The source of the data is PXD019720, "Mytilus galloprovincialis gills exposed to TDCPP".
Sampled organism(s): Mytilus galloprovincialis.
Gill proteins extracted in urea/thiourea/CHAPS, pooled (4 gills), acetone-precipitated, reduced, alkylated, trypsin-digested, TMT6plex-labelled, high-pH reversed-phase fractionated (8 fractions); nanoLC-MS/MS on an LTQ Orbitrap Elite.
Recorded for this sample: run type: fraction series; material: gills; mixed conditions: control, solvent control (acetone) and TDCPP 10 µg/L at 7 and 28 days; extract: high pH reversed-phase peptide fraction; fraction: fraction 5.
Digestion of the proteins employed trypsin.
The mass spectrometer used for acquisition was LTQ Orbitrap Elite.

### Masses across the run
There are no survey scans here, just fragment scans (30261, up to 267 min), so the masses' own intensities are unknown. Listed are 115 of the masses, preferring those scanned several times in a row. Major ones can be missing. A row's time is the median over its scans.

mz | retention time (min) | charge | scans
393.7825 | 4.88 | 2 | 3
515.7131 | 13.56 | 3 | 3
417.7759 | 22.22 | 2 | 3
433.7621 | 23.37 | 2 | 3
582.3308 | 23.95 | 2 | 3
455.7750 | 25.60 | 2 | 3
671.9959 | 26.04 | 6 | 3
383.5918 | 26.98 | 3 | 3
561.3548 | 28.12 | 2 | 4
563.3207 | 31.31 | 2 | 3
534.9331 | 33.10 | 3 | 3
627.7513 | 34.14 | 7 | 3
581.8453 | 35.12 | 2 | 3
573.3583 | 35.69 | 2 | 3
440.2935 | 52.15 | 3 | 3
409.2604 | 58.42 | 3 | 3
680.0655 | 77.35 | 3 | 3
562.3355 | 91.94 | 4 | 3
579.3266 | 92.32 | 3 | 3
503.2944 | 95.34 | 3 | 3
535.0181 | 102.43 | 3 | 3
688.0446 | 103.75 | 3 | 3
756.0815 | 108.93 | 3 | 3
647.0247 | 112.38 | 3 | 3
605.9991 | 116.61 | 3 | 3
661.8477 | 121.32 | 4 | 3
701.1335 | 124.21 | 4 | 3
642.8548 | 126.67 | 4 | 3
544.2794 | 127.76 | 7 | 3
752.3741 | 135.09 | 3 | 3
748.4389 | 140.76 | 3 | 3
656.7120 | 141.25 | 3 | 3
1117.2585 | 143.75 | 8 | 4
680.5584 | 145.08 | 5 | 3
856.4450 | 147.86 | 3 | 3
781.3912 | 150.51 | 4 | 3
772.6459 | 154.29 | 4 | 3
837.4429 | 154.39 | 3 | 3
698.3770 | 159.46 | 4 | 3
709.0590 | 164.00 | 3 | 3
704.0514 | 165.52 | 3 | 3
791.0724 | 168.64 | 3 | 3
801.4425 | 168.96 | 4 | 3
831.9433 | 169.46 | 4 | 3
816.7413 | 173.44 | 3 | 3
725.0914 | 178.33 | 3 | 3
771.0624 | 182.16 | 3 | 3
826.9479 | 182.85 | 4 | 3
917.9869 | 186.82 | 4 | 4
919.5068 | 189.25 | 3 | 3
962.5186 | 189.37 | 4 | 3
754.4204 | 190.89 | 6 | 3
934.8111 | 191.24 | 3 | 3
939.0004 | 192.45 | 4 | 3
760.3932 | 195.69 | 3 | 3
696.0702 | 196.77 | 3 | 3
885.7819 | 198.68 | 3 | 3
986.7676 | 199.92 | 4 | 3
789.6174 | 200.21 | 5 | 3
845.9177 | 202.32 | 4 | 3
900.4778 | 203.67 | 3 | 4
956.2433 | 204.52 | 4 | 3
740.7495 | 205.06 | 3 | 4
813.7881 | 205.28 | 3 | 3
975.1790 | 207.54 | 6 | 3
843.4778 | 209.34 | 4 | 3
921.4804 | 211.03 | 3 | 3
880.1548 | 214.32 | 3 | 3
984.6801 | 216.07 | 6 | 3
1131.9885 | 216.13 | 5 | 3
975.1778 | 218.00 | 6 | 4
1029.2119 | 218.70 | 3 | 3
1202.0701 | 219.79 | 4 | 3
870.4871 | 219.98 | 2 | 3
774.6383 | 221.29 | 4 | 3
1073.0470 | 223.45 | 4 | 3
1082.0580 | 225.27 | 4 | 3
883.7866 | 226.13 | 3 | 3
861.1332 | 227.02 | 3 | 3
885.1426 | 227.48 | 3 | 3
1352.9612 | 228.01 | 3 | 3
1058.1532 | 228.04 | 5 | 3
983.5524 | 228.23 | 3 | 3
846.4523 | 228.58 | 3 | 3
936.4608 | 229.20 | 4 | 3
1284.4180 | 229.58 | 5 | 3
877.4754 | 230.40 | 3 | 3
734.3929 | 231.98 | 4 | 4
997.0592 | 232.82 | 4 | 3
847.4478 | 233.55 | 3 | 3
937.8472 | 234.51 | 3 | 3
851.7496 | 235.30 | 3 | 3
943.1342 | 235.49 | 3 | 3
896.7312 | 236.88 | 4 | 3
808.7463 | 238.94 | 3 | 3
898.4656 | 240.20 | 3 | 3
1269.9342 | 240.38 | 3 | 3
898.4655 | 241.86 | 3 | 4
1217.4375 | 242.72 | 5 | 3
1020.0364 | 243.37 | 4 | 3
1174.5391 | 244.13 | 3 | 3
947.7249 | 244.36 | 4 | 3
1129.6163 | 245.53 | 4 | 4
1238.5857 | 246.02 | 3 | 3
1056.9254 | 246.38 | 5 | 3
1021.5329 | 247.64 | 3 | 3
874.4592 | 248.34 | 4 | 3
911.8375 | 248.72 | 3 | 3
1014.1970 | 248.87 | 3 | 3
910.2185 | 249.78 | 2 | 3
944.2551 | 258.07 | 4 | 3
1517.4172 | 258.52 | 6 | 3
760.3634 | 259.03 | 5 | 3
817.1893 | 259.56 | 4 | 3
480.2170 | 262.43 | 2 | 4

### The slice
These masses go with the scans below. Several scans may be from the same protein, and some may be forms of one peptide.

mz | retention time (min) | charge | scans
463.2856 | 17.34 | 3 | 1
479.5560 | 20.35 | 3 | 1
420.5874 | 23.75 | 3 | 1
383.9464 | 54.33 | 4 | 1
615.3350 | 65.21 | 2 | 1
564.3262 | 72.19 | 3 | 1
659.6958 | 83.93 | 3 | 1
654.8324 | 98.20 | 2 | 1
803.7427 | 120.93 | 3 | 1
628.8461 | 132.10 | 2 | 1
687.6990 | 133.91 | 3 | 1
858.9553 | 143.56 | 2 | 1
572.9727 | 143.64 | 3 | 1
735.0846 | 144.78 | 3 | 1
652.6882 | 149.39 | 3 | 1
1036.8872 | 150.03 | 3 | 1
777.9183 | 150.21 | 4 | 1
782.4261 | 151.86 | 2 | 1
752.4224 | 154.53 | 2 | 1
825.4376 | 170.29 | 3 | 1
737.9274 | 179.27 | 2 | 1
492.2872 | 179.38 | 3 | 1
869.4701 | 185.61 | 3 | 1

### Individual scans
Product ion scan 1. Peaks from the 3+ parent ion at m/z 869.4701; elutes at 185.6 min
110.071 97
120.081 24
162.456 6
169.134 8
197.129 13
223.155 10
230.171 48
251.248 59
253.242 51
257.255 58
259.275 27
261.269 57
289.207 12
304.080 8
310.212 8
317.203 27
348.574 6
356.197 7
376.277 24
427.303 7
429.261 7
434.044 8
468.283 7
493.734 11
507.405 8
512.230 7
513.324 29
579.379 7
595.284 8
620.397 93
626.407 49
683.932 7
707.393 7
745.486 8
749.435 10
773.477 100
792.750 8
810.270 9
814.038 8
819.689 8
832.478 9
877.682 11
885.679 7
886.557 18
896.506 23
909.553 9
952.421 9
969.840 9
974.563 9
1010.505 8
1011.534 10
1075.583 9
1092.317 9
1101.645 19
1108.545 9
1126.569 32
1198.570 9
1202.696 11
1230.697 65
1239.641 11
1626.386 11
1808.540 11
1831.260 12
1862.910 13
Peak labels: 376.28 is y1 | 620.40 is y3 | 749.44 is y4 | 896.51 is y5 | 1011.53 is y6 | 1126.57 is y7 | 1239.64 is y8 | 317.20 is b1 | 513.32 is b3 | 626.41 is b4 | 773.48 is b5 | 886.56 is b6 | 1101.65 is b9 | 1230.70 is b10 | 1108.55 is y7-H2O | 289.21 is a1 | 745.49 is a5 | 1202.70 is a10 | 169.13 is internal-PV-CO | 197.13 is internal-PV | 310.21 is internal-PVI | 110.07 is Imm-H | 120.08 is Imm-F | 230.17 is cleaved tag
Putative IDs:
1. (+229.16)-SPVIFIGTGEHIDDFEPFK(+229.16): firm, 99%

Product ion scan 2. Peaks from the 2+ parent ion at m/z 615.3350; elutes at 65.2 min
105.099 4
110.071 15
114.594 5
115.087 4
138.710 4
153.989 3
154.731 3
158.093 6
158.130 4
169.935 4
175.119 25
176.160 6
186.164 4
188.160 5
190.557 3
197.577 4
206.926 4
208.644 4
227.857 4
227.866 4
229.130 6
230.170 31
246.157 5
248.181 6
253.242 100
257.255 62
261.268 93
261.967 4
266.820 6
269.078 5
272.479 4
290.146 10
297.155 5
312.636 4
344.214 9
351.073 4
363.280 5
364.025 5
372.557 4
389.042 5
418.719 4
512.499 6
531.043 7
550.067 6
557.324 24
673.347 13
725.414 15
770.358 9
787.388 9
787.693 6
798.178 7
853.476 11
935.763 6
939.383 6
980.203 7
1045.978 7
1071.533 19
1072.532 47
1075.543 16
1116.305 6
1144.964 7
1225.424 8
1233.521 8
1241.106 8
Peak labels: 175.12 is y1 | 246.16 is y2 | 673.35 is y6 | 787.39 is y7 | 344.21 is b1 | 557.32 is b3 | 725.41 is b5 | 853.48 is b6 | 158.09 is y1-NH3 | 229.13 is y2-NH3 | 770.36 is y7-NH3 | 230.17 is cleaved tag
Putative IDs:
1. (+229.16)-NVNPAQMAR: firm, 99%

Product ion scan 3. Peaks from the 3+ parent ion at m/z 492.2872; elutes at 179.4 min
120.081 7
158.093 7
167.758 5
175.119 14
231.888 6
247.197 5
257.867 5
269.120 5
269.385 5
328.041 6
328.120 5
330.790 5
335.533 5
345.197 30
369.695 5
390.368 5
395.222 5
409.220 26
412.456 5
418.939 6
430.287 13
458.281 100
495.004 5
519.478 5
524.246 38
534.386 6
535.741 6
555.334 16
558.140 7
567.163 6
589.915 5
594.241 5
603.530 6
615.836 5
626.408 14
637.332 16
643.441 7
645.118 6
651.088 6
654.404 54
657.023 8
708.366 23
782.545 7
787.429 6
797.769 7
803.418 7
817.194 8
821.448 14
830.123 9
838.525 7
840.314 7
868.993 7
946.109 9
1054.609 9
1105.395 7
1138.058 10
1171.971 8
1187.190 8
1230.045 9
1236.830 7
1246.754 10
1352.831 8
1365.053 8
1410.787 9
Peak labels: 175.12 is y1 | 409.22 is y3 | 524.25 is y4 | 637.33 is y5 | 708.37 is y6 | 821.45 is y7 | 345.20 is b1 | 458.28 is b2 | 555.33 is b3 | 654.40 is b4 | 838.53 is b6 | 158.09 is y1-NH3 | 430.29 is a2 | 626.41 is a4 | 120.08 is Imm-F
Putative IDs:
1. (+229.16)-DLPVLAIDSFR: firm, 99%

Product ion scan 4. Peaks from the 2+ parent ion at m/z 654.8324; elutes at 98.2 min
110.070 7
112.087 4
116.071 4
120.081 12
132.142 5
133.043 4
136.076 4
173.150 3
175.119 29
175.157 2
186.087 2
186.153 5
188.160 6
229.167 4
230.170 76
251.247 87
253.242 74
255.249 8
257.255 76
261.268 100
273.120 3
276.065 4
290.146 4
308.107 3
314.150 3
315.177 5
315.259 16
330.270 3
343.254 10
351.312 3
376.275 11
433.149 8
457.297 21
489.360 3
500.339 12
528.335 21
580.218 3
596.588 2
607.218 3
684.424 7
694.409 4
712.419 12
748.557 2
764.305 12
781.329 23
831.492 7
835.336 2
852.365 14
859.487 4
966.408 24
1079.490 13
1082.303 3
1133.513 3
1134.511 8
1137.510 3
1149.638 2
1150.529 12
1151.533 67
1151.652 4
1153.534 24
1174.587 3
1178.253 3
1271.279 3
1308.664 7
Peak labels: 175.12 is y1 | 290.15 is y2 | 781.33 is y6 | 852.37 is y7 | 966.41 is y8 | 343.25 is b1 | 457.30 is b2 | 528.34 is b3 | 712.42 is b5 | 859.49 is b6 | 273.12 is y2-NH3 | 433.15 is y3-NH3 | 580.22 is y4-NH3 | 764.31 is y6-NH3 | 835.34 is y7-NH3 | 694.41 is b5-H2O | 315.26 is a1 | 500.34 is a3 | 684.42 is a5 | 831.49 is a6 | 1308.66 is prec | 607.22 is internal-PSFC(+57.02)D | 112.09 is Imm-R-NH3 | 120.08 is Imm-F | 133.04 is Imm-C(cam) | 230.17 is cleaved tag
Putative IDs:
1. (+229.16)-INAPSFC(+57.02)DR: firm, 99%

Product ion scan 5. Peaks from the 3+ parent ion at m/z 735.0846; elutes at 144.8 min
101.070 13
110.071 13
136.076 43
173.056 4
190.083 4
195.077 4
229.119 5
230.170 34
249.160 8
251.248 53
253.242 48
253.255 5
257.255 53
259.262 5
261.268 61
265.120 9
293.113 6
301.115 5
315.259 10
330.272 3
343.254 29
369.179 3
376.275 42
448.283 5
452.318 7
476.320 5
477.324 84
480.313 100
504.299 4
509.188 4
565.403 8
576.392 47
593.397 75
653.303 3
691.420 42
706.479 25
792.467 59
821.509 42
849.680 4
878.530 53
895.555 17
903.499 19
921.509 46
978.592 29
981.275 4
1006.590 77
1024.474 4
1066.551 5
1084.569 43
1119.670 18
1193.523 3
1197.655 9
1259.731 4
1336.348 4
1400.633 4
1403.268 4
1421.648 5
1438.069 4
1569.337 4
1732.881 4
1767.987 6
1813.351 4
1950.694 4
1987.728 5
Peak labels: 376.28 is y1 | 477.32 is y2 | 576.39 is y3 | 691.42 is y4 | 792.47 is y5 | 921.51 is y6 | 1084.57 is y7 | 1197.66 is y8 | 343.25 is b1 | 480.31 is b2 | 593.40 is b3 | 706.48 is b4 | 821.51 is b5 | 878.53 is b6 | 1006.59 is b7 | 1119.67 is b8 | 903.50 is y6-H2O | 315.26 is a1 | 452.32 is a2 | 565.40 is a3 | 978.59 is a7 | 173.06 is internal-DG | 229.12 is internal-LD | 265.12 is internal-YE-CO | 293.11 is internal-YE | 301.12 is internal-DGQ | 509.19 is internal-YETD | 101.07 is Imm-Q | 110.07 is Imm-H | 136.08 is Imm-Y | 230.17 is cleaved tag
Putative IDs:
1. (+229.16)-IHLLDGQLYETDVTK(+229.16): firm, 99%

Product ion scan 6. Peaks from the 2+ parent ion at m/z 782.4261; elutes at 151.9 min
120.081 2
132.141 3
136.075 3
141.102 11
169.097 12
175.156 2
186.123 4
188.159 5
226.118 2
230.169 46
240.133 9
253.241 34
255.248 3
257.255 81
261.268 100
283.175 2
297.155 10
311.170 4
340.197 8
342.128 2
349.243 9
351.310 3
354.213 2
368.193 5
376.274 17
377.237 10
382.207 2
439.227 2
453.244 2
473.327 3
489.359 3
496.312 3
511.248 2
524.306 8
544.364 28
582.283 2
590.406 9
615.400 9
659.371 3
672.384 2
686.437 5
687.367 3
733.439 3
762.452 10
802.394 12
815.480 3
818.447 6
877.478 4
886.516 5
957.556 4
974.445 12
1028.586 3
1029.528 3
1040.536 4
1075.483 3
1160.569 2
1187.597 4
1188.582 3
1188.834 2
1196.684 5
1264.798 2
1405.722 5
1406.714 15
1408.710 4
Peak labels: 376.27 is y1 | 489.36 is y2 | 590.41 is y3 | 762.45 is y5 | 877.48 is y6 | 1040.54 is y7 | 1187.60 is y8 | 377.24 is b1 | 524.31 is b2 | 687.37 is b3 | 802.39 is b4 | 974.45 is b6 | 1075.48 is b7 | 1188.58 is b8 | 349.24 is a1 | 496.31 is a2 | 659.37 is a3 | 120.08 is Imm-F | 136.08 is Imm-Y | 230.17 is cleaved tag
Putative IDs:
1. (+229.16)-FFYDGDTLK(+229.16): firm, 99%

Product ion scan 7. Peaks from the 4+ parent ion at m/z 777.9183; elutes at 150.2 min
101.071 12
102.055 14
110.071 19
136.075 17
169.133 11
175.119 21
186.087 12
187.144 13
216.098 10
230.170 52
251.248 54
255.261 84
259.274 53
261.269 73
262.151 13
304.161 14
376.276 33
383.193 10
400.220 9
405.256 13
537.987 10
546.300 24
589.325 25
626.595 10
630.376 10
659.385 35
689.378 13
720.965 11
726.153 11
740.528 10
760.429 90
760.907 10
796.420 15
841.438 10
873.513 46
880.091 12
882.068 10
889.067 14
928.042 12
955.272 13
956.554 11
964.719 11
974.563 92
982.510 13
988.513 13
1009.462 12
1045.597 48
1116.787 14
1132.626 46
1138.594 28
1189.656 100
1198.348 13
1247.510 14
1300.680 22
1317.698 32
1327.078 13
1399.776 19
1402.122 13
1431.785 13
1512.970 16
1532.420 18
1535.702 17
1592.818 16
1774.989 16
Peak labels: 175.12 is y1 | 262.15 is y2 | 546.30 is y5 | 659.39 is y6 | 760.43 is y7 | 873.51 is y8 | 974.56 is y9 | 1045.60 is y10 | 1132.63 is y11 | 1189.66 is y12 | 841.44 is b6 | 760.91 is b13(2+) | 796.42 is b14(2+) | 956.55 is y9-H2O | 1300.68 is y13-NH3 | 186.09 is internal-QG | 216.10 is internal-SQ | 383.19 is internal-PVEG | 400.22 is internal-ALSQ | 101.07 is Imm-Q | 102.06 is Imm-E | 230.17 is cleaved tag
Putative IDs:
1. (+229.16)-APDRGDVPTPVEGALSQGSATLTLNAVSR: firm, 99%

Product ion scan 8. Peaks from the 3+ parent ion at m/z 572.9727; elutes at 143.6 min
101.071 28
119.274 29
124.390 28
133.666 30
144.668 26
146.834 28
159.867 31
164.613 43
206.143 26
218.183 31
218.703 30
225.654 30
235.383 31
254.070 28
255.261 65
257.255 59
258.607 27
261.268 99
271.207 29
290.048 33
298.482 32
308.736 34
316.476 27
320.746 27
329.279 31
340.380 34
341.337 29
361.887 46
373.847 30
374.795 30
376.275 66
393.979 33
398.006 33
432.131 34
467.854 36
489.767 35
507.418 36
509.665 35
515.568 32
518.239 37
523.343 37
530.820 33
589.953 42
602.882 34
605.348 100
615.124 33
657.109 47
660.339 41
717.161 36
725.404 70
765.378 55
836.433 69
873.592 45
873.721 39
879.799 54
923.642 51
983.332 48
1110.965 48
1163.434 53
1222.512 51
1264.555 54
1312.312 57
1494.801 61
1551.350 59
Peak labels: 376.28 is y1 | 523.34 is y2 | 725.40 is y4 | 605.35 is b3 | 765.38 is b4 | 836.43 is y5-NH3 | 101.07 is Imm-Q
Putative IDs:
1. (+229.16)-FVEC(+57.02)VQDSFK(+229.16): good, 90%

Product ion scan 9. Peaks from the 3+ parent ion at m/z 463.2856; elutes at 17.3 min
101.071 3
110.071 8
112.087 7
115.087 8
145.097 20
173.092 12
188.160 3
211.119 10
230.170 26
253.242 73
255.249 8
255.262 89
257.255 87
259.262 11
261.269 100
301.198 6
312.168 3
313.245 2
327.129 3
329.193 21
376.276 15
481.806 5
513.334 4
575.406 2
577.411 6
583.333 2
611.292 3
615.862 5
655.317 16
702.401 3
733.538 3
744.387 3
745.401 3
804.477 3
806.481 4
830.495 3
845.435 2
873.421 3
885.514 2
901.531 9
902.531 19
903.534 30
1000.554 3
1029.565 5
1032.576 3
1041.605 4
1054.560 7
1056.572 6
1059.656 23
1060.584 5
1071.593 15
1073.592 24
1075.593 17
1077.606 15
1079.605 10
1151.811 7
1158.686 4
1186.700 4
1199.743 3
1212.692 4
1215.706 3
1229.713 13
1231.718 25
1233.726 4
Peak labels: 376.28 is y1 | 733.54 is y2 | 481.81 is y5(2+) | 1059.66 is y6 | 173.09 is b2 | 329.19 is b3 | 655.32 is b7 | 312.17 is b3-NH3 | 145.10 is a2 | 301.20 is a3 | 112.09 is Imm-R-NH3 | 230.17 is cleaved tag
Putative IDs:
1. TARPGGDK(+229.16)K(+229.16): fair, 65%

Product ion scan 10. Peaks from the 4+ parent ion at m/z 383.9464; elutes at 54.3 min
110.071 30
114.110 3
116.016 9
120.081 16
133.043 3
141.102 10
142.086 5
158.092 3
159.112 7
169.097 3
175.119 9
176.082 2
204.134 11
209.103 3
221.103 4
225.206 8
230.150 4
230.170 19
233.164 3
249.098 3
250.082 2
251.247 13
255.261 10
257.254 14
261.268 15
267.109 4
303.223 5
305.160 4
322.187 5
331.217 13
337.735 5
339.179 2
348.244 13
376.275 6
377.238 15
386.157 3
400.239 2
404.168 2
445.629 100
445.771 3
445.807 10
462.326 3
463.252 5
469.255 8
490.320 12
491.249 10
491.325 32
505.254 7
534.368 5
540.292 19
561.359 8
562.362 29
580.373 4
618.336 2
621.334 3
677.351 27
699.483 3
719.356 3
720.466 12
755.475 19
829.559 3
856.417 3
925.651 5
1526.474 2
Peak labels: 175.12 is y1 | 322.19 is y2 | 469.26 is y3 | 540.29 is y4 | 677.35 is y5 | 339.18 is y5(2+) | 331.22 is b1 | 491.25 is b2 | 719.36 is b4 | 856.42 is b5 | 158.09 is y1-NH3 | 305.16 is y2-NH3 | 303.22 is a1 | 463.25 is a2 | 386.16 is internal-EHH-H2O | 404.17 is internal-EHH | 110.07 is Imm-H | 120.08 is Imm-F | 133.04 is Imm-C(cam) | 230.17 is cleaved tag
Putative IDs:
1. (+229.16)-TC(+57.02)VEHHAFFR: firm, 99%

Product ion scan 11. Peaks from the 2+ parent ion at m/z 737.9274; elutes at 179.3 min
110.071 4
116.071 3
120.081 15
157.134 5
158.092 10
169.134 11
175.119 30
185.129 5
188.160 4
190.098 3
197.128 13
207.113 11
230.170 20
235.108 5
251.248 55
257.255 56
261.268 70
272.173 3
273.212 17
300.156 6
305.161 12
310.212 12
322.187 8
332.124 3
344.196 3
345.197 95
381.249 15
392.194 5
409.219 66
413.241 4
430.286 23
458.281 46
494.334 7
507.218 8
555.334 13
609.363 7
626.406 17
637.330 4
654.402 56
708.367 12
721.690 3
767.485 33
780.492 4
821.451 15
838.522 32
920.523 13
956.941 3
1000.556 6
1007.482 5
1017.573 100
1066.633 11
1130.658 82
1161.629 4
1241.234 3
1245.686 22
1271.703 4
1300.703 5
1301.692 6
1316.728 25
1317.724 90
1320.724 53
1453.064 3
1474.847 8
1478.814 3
Same neutral mass as scan 3, at another charge and at about the same time. Recurring here: scan 3's b3, b4, b6, y1, y3, y5, y6 and y7.
Peak labels: 175.12 is y1 | 322.19 is y2 | 409.22 is y3 | 637.33 is y5 | 708.37 is y6 | 821.45 is y7 | 920.52 is y8 | 1017.57 is y9 | 1130.66 is y10 | 345.20 is b1 | 458.28 is b2 | 555.33 is b3 | 654.40 is b4 | 767.49 is b5 | 838.52 is b6 | 1066.63 is b8 | 158.09 is y1-NH3 | 305.16 is y2-NH3 | 392.19 is y3-NH3 | 507.22 is y4-NH3 | 430.29 is a2 | 626.41 is a4 | 1474.85 is prec | 157.13 is internal-LA-CO | 169.13 is internal-PV-CO | 185.13 is internal-LA | 197.13 is internal-PV | 207.11 is internal-SF-CO | 235.11 is internal-SF | 300.16 is internal-AID | 310.21 is internal-LPV | 381.25 is internal-PVLA | 413.24 is internal-LAID | 494.33 is internal-PVLAI | 609.36 is internal-PVLAID | 120.08 is Imm-F | 230.17 is cleaved tag
Putative IDs:
1. (+229.16)-DLPVLAIDSFR: firm, 99%

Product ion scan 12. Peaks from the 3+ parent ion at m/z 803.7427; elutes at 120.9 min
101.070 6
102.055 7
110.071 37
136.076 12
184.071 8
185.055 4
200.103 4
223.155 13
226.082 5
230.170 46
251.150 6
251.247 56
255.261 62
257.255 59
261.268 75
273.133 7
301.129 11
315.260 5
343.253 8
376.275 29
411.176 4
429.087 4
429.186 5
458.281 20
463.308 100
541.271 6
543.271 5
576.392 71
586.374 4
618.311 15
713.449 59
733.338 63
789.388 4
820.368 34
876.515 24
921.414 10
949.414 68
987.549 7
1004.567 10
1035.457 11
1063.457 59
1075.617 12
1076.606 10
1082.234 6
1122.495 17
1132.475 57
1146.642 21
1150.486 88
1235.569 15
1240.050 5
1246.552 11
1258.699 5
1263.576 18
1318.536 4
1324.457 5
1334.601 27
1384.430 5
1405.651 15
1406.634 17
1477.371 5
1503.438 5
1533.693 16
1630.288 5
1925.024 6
Peak labels: 376.28 is y1 | 463.31 is y2 | 576.39 is y3 | 713.45 is y4 | 876.52 is y5 | 1004.57 is y6 | 1075.62 is y7 | 1146.64 is y8 | 343.25 is b1 | 458.28 is b2 | 618.31 is b3 | 733.34 is b4 | 820.37 is b5 | 949.41 is b6 | 1063.46 is b7 | 1150.49 is b8 | 1263.58 is b9 | 1334.60 is b10 | 1405.65 is b11 | 1533.69 is b12 | 223.16 is y2-H2O(2+) | 987.55 is y6-NH3 | 1132.48 is b8-H2O | 1246.55 is b9-NH3 | 315.26 is a1 | 921.41 is a6 | 1035.46 is a7 | 1122.50 is a8 | 1235.57 is a9 | 200.10 is internal-AQ | 251.15 is internal-HI | 273.13 is internal-YH-CO | 301.13 is internal-YH | 429.19 is internal-QYH | 101.07 is Imm-Q | 102.06 is Imm-E | 110.07 is Imm-H | 136.08 is Imm-Y | 230.17 is cleaved tag
Putative IDs:
1. (+229.16)-IDC(+57.02)DSENSIAAQYHISK(+229.16): firm, 99%

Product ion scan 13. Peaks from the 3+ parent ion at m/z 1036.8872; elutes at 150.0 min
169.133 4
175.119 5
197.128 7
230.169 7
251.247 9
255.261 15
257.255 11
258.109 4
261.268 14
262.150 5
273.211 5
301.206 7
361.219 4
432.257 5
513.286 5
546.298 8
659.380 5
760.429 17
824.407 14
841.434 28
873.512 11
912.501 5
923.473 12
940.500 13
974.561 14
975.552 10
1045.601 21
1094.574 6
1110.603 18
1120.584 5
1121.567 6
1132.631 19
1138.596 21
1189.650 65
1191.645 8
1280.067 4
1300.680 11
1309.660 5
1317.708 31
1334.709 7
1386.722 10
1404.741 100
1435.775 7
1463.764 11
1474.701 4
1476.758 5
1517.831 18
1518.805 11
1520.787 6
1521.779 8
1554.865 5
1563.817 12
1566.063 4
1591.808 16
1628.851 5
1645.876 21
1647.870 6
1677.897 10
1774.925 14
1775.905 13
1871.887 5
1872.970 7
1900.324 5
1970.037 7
Same neutral mass as scan 7, in a different charge state and at about the same time. Recurring here: that scan's y5, y6, y7, y8, y9, y10, y11 and y12.
Peak labels: 175.12 is y1 | 262.15 is y2 | 361.22 is y3 | 432.26 is y4 | 546.30 is y5 | 659.38 is y6 | 760.43 is y7 | 873.51 is y8 | 974.56 is y9 | 1045.60 is y10 | 1132.63 is y11 | 1189.65 is y12 | 1317.71 is y13 | 1404.74 is y14 | 1517.83 is y15 | 1645.88 is y17 | 1774.93 is y18 | 301.21 is b1 | 513.29 is b3 | 841.43 is b6 | 940.50 is b7 | 1138.60 is b9 | 1463.76 is b12 | 1520.79 is b13 | 1300.68 is y13-NH3 | 1386.72 is y14-H2O | 1628.85 is y17-NH3 | 824.41 is b6-NH3 | 923.47 is b7-NH3 | 1120.58 is b9-H2O | 1121.57 is b9-NH3 | 273.21 is a1 | 912.50 is a7 | 1110.60 is a9 | 1435.78 is a12 | 169.13 is internal-VP-CO | 197.13 is internal-VP | 258.11 is internal-EGA | 230.17 is cleaved tag | 1521.78 is b13 isotope
Putative IDs:
1. (+229.16)-APDRGDVPTPVEGALSQGSATLTLNAVSR: firm, 99%

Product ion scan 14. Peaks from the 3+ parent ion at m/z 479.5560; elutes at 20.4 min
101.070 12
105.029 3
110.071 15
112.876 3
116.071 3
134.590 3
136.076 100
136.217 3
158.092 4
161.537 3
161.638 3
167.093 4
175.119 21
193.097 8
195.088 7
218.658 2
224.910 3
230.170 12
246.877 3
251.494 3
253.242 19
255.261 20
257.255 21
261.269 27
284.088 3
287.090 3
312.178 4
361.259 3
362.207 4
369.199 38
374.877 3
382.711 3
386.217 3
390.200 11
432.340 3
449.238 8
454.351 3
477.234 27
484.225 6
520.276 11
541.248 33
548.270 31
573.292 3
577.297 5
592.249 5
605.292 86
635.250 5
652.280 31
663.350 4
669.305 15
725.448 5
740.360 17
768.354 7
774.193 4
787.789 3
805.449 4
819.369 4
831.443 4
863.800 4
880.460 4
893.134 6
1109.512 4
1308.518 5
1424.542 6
Peak labels: 175.12 is y1 | 312.18 is y2 | 369.20 is y3 | 484.23 is y4 | 541.25 is y5 | 669.31 is y6 | 390.20 is b1 | 477.23 is b2 | 548.27 is b3 | 605.29 is b4 | 768.35 is b5 | 158.09 is y1-NH3 | 652.28 is y6-NH3 | 362.21 is a1 | 449.24 is a2 | 520.28 is a3 | 577.30 is a4 | 740.36 is a5 | 167.09 is internal-GH-CO | 195.09 is internal-GH | 101.07 is Imm-Q | 110.07 is Imm-H | 136.08 is Imm-Y | 230.17 is cleaved tag
Putative IDs:
1. (+229.16)-C(+57.02)SAGYQGDGHR: firm, 99%

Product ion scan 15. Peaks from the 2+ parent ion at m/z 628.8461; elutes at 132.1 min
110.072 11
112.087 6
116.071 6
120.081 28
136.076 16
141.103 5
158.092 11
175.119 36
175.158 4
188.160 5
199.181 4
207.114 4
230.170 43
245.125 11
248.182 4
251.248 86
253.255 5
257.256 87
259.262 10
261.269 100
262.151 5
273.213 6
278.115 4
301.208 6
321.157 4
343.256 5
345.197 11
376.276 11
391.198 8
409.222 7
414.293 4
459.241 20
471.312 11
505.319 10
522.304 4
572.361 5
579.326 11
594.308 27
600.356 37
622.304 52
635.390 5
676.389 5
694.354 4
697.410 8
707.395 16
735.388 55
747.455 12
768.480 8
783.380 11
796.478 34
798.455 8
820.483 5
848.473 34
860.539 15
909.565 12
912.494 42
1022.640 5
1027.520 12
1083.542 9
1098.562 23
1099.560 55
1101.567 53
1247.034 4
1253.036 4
Peak labels: 175.12 is y1 | 262.15 is y2 | 409.22 is y3 | 522.30 is y4 | 635.39 is y5 | 798.46 is y6 | 912.49 is y7 | 345.20 is b1 | 459.24 is b2 | 622.30 is b3 | 735.39 is b4 | 848.47 is b5 | 158.09 is y1-NH3 | 245.13 is y2-NH3 | 594.31 is a3 | 707.40 is a4 | 820.48 is a5 | 391.20 is internal-NYL | 112.09 is Imm-R-NH3 | 120.08 is Imm-F | 136.08 is Imm-Y | 230.17 is cleaved tag
Putative IDs:
1. (+229.16)-DNYLLFSR: firm, 99%

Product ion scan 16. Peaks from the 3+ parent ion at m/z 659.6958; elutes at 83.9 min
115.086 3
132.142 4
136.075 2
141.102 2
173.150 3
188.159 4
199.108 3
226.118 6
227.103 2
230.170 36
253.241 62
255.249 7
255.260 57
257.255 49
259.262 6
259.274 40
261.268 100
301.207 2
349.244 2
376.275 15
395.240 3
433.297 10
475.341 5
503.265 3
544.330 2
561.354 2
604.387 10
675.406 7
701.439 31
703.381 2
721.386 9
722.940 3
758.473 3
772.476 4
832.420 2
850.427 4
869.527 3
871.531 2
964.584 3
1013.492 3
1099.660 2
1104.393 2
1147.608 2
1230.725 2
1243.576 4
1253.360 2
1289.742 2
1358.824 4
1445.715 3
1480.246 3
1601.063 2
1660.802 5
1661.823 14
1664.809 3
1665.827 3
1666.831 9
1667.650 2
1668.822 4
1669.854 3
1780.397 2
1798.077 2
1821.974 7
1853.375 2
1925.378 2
Peak labels: 376.28 is y1 | 433.30 is y2 | 561.35 is y3 | 721.39 is y4 | 850.43 is y5 | 1013.49 is y6 | 1243.58 is y8 | 964.58 is b4 | 544.33 is y3-NH3 | 832.42 is y5-H2O | 349.24 is a1 | 136.08 is Imm-Y | 230.17 is cleaved tag
Putative IDs:
1. (+229.16)-FK(+229.16)TEYEC(+57.02)QGK(+229.16): good, 90%

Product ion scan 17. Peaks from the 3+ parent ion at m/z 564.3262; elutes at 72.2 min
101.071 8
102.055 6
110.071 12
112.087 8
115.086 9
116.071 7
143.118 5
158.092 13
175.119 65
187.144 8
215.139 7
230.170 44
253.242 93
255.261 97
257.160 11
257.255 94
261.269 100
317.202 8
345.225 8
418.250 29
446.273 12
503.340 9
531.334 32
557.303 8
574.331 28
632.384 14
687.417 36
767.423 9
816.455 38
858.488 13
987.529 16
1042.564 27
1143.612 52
Peak labels: 175.12 is y1 | 345.23 is y3 | 446.27 is y4 | 574.33 is y5 | 687.42 is y6 | 816.46 is y7 | 317.20 is b1 | 418.25 is b2 | 531.33 is b3 | 632.38 is b4 | 158.09 is y1-NH3 | 257.16 is y2-NH3 | 557.30 is y5-NH3 | 1042.56 is y9-NH3 | 1143.61 is y10-NH3 | 858.49 is b6-NH3 | 987.53 is b7-NH3 | 503.34 is a3 | 187.14 is internal-TI-CO | 215.14 is internal-TI | 101.07 is Imm-Q | 102.06 is Imm-E | 112.09 is Imm-R-NH3 | 230.17 is cleaved tag
Putative IDs:
1. (+229.16)-STITSREIQTAVR: firm, 99%

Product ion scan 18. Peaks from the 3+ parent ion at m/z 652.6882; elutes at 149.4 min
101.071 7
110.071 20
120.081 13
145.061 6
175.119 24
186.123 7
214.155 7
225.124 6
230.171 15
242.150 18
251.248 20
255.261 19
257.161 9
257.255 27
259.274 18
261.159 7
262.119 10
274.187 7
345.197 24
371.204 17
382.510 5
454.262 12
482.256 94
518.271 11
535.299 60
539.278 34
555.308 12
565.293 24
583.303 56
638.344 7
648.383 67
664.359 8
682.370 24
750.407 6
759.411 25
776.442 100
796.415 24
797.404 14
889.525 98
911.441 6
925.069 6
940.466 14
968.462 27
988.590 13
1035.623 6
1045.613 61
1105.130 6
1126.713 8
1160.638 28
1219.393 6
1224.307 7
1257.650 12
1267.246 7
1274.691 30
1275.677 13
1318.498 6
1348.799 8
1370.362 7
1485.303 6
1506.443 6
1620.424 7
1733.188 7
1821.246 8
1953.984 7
Peak labels: 175.12 is y1 | 274.19 is y2 | 535.30 is y4 | 648.38 is y5 | 776.44 is y6 | 889.53 is y7 | 988.59 is y8 | 1045.61 is y9 | 1160.64 is y10 | 1274.69 is y11 | 345.20 is b1 | 482.26 is b2 | 583.30 is b3 | 682.37 is b4 | 796.42 is b5 | 911.44 is b6 | 968.46 is b7 | 257.16 is y2-NH3 | 371.20 is y3-NH3 | 518.27 is y4-NH3 | 759.41 is y6-NH3 | 1257.65 is y11-NH3 | 565.29 is b3-H2O | 664.36 is b4-H2O | 454.26 is a2 | 555.31 is a3 | 940.47 is a7 | 214.16 is internal-LQ-CO | 242.15 is internal-LQ | 261.16 is internal-IF | 262.12 is internal-FN | 101.07 is Imm-Q | 110.07 is Imm-H | 120.08 is Imm-F | 230.17 is cleaved tag
Putative IDs:
1. (+229.16)-DHTVNN(+0.98)GVLQIFNVR: firm, 99%

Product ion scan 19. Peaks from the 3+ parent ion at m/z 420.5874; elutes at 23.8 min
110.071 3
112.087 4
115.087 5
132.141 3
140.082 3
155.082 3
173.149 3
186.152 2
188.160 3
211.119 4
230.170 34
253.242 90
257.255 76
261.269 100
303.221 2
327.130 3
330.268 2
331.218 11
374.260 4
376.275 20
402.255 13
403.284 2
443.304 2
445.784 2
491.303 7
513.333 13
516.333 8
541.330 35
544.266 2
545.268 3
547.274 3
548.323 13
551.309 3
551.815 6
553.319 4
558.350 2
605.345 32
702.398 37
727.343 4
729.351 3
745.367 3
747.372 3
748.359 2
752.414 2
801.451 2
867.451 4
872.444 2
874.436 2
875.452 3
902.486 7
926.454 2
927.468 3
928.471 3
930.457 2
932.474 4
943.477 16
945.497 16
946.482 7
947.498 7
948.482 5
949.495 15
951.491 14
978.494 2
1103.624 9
Peak labels: 376.28 is y1 | 491.30 is y2 | 548.32 is y3 | 605.35 is y4 | 702.40 is y5 | 331.22 is b1 | 402.26 is b2 | 558.35 is b3 | 541.33 is b3-NH3 | 867.45 is b7-NH3 | 303.22 is a1 | 374.26 is a2 | 327.13 is internal-PGGD | 112.09 is Imm-R-NH3 | 230.17 is cleaved tag
Putative IDs:
1. (+229.16)-TARPGGDK(+229.16): firm, 99%

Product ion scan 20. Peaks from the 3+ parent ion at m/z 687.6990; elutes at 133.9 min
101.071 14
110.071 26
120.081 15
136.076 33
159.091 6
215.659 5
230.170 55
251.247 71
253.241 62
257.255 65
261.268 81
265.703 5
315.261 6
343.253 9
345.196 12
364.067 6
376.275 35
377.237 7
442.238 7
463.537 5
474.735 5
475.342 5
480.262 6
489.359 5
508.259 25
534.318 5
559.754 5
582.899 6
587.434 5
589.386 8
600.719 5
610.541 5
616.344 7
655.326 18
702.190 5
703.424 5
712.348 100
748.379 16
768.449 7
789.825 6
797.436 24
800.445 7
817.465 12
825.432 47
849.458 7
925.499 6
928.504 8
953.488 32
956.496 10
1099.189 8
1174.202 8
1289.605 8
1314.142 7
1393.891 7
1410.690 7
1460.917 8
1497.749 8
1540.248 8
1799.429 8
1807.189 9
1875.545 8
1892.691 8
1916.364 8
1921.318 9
Peak labels: 376.28 is y1 | 475.34 is y2 | 589.39 is y3 | 703.42 is y4 | 817.47 is y5 | 345.20 is b1 | 508.26 is b2 | 655.33 is b3 | 712.35 is b4 | 825.43 is b5 | 953.49 is b6 | 800.45 is y5-NH3 | 928.50 is y6-NH3 | 480.26 is a2 | 797.44 is a5 | 925.50 is a6 | 101.07 is Imm-Q | 120.08 is Imm-F | 136.08 is Imm-Y | 230.17 is cleaved tag
Putative IDs:
1. (+229.16)-DYFGLQYQNNNVK(+229.16): firm, 99%

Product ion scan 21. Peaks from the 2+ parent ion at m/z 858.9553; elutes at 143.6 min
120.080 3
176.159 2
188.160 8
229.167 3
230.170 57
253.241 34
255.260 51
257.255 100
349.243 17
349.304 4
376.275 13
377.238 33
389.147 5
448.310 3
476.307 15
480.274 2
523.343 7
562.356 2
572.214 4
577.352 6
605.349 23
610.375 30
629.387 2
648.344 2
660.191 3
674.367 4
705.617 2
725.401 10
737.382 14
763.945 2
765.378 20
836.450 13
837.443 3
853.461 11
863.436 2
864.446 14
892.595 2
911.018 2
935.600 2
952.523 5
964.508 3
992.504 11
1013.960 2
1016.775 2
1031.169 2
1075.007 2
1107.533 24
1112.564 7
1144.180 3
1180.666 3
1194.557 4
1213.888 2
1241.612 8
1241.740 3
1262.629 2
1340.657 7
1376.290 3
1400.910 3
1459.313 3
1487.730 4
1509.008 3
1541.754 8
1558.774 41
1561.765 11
Same neutral mass as scan 8, at another charge and at about the same time. Shared peaks include scan 8's b3, b4, y1, y2 and y4.
Peak labels: 376.28 is y1 | 523.34 is y2 | 610.38 is y3 | 725.40 is y4 | 853.46 is y5 | 952.52 is y6 | 1112.56 is y7 | 1241.61 is y8 | 1340.66 is y9 | 377.24 is b1 | 476.31 is b2 | 605.35 is b3 | 765.38 is b4 | 864.45 is b5 | 992.50 is b6 | 1107.53 is b7 | 1194.56 is b8 | 349.24 is a1 | 448.31 is a2 | 577.35 is a3 | 737.38 is a4 | 836.45 is a5 | 964.51 is a6 | 389.15 is internal-VEC(+57.02) | 120.08 is Imm-F | 230.17 is cleaved tag
Putative IDs:
1. (+229.16)-FVEC(+57.02)VQDSFK(+229.16): firm, 99%

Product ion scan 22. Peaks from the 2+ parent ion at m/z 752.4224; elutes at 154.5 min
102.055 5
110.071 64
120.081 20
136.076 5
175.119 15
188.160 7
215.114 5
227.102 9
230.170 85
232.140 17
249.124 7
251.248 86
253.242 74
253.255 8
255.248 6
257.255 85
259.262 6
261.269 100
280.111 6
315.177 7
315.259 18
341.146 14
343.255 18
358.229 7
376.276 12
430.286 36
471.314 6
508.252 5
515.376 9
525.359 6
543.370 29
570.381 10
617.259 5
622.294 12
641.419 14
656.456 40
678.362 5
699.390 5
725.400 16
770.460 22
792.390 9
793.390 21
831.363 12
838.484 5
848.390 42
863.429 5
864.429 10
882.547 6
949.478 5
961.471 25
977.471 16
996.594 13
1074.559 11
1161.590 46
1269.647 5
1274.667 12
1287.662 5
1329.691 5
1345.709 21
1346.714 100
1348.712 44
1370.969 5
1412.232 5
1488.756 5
Peak labels: 175.12 is y1 | 232.14 is y2 | 508.25 is y4 | 622.29 is y5 | 848.39 is y7 | 961.47 is y8 | 1074.56 is y9 | 1161.59 is y10 | 343.26 is b1 | 430.29 is b2 | 543.37 is b3 | 656.46 is b4 | 882.55 is b6 | 996.59 is b7 | 215.11 is y2-NH3 | 831.36 is y7-NH3 | 525.36 is b3-H2O | 315.26 is a1 | 515.38 is a3 | 341.15 is internal-PEN | 617.26 is internal-PENFE | 102.06 is Imm-E | 120.08 is Imm-F | 230.17 is cleaved tag
Putative IDs:
1. (+229.16)-LSILPENFEGR: firm, 99%

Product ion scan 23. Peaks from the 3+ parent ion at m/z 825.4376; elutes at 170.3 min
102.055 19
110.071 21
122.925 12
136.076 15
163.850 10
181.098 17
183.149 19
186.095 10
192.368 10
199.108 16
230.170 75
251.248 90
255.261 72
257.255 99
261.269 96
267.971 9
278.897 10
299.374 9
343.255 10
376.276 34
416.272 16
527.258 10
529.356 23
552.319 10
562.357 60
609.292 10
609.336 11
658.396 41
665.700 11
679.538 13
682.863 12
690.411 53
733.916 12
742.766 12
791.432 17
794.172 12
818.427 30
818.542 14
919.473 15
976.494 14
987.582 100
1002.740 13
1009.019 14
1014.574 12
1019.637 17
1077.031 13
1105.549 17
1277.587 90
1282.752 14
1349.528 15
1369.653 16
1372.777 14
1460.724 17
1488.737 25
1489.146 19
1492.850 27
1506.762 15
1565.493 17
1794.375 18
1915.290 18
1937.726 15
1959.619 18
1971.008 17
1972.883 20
Peak labels: 376.28 is y1 | 562.36 is y2 | 690.41 is y3 | 987.58 is y6 | 416.27 is b2 | 529.36 is b3 | 658.40 is b4 | 818.43 is b5 | 919.47 is b6 | 976.49 is b7 | 1105.55 is b8 | 1277.59 is b10 | 102.06 is Imm-E | 230.17 is cleaved tag
Putative IDs:
1. (+229.16)-VSLEC(+57.02)TGEGDPIPTVQWK(+229.16): firm, 99%

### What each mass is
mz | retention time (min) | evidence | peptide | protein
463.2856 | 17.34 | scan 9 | TARPGGDK(+229.16)K(+229.16) (uncertain) | H2B, if the peptide is right
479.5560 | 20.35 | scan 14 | (+229.16)-C(+57.02)SAGYQGDGHR | Nidogen (Entactin) (A0A8B6DPC7)
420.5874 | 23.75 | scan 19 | (+229.16)-TARPGGDK(+229.16) | H2B
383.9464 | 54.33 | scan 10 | (+229.16)-TC(+57.02)VEHHAFFR | Erythrocyte membrane protein band 4.1 (A0A8B6FT17)
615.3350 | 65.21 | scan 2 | (+229.16)-NVNPAQMAR | Signal recognition particle 54 kDa protein (A0A8B6CYN1)
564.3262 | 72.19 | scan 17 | (+229.16)-STITSREIQTAVR | H2B
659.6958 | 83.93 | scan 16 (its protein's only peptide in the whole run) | (+229.16)-FK(+229.16)TEYEC(+57.02)QGK(+229.16) | Galectin (A0A8B6BXH8) (rests on one peptide)
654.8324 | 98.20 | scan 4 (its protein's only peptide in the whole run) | (+229.16)-INAPSFC(+57.02)DR | phosphatidylinositol-3,4,5-trisphosphate 5-phosphatase (A0A8B6HDW2) (rests on one peptide)
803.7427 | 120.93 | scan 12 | (+229.16)-IDC(+57.02)DSENSIAAQYHISK(+229.16) | Endoplasmic reticulum resident protein 44 (A0A8B6H228)
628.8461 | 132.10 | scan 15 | (+229.16)-DNYLLFSR | Nidogen (Entactin) (A0A8B6DPC7)
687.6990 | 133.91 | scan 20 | (+229.16)-DYFGLQYQNNNVK(+229.16) | Erythrocyte membrane protein band 4.1 (A0A8B6FT17)
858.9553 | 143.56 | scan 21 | (+229.16)-FVEC(+57.02)VQDSFK(+229.16) | DUF19 domain-containing protein (A0A8B6DBC4)
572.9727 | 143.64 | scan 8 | (+229.16)-FVEC(+57.02)VQDSFK(+229.16) | DUF19 domain-containing protein (A0A8B6DBC4)
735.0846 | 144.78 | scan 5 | (+229.16)-IHLLDGQLYETDVTK(+229.16) | Erythrocyte membrane protein band 4.1 (A0A8B6FT17)
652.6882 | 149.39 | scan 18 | (+229.16)-DHTVNN(+0.98)GVLQIFNVR | Heparan sulfate proteoglycan 2 (Perlecan) (A0A8B6E7A6)
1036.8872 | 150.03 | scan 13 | (+229.16)-APDRGDVPTPVEGALSQGSATLTLNAVSR | Heparan sulfate proteoglycan 2 (Perlecan) (A0A8B6E7A6)
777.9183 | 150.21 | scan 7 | (+229.16)-APDRGDVPTPVEGALSQGSATLTLNAVSR | Heparan sulfate proteoglycan 2 (Perlecan) (A0A8B6E7A6)
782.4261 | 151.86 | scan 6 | (+229.16)-FFYDGDTLK(+229.16) | DUF19 domain-containing protein (A0A8B6DBC4)
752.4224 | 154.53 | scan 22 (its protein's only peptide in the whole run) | (+229.16)-LSILPENFEGR | Vacuolar protein sorting-associated protein 28 homolog (A0A8B6CDX0) (rests on one peptide)
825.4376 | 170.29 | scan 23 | (+229.16)-VSLEC(+57.02)TGEGDPIPTVQWK(+229.16) | Heparan sulfate proteoglycan 2 (Perlecan) (A0A8B6E7A6)
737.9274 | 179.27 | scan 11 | (+229.16)-DLPVLAIDSFR | Endoplasmic reticulum resident protein 44 (A0A8B6H228)
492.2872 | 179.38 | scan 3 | (+229.16)-DLPVLAIDSFR | Endoplasmic reticulum resident protein 44 (A0A8B6H228)
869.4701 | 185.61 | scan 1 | (+229.16)-SPVIFIGTGEHIDDFEPFK(+229.16) | Signal recognition particle 54 kDa protein (A0A8B6CYN1)

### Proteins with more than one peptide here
- Scans 1 and 2: 2 peptides of Signal recognition particle 54 kDa protein (MGAL_10B023457, A0A8B6CYN1). These scans cover residues 290-308 and 471-479 of its 524 residues.
- Scans 3, 11 and 12: 2 peptides of Endoplasmic reticulum resident protein 44 (MGAL_10B003642, A0A8B6H228). These scans cover residues 89-105 and 316-326 of its 426 residues.
- Scans 5, 10 and 20: 3 peptides of Erythrocyte membrane protein band 4.1 (MGAL_10B088101, A0A8B6FT17). These scans cover residues 196-210, 231-243 and 465-474 of its 1012 residues.
- Scans 6, 8 and 21: 2 peptides of DUF19 domain-containing protein (MGAL_10B086064, A0A8B6DBC4). These scans cover residues 61-69 and 136-145 of its 198 residues.
- Scans 7, 13, 18 and 23: 3 peptides of Heparan sulfate proteoglycan 2 (Perlecan) (MGAL_10B066868, A0A8B6E7A6). These scans cover residues 450-467, 471-499 and 753-767 of its 1704 residues.
- Scans 14 and 15: 2 peptides of Nidogen (Entactin) (MGAL_10B075923, A0A8B6DPC7). These scans cover residues 296-306 and 357-364 of its 667 residues.
- Scans 17 and 19: 2 peptides of Histone H2B (H2B, Q6WV89). These scans cover residues 19-26 and 86-98 of its 124 residues. Scan 9 may belong here too.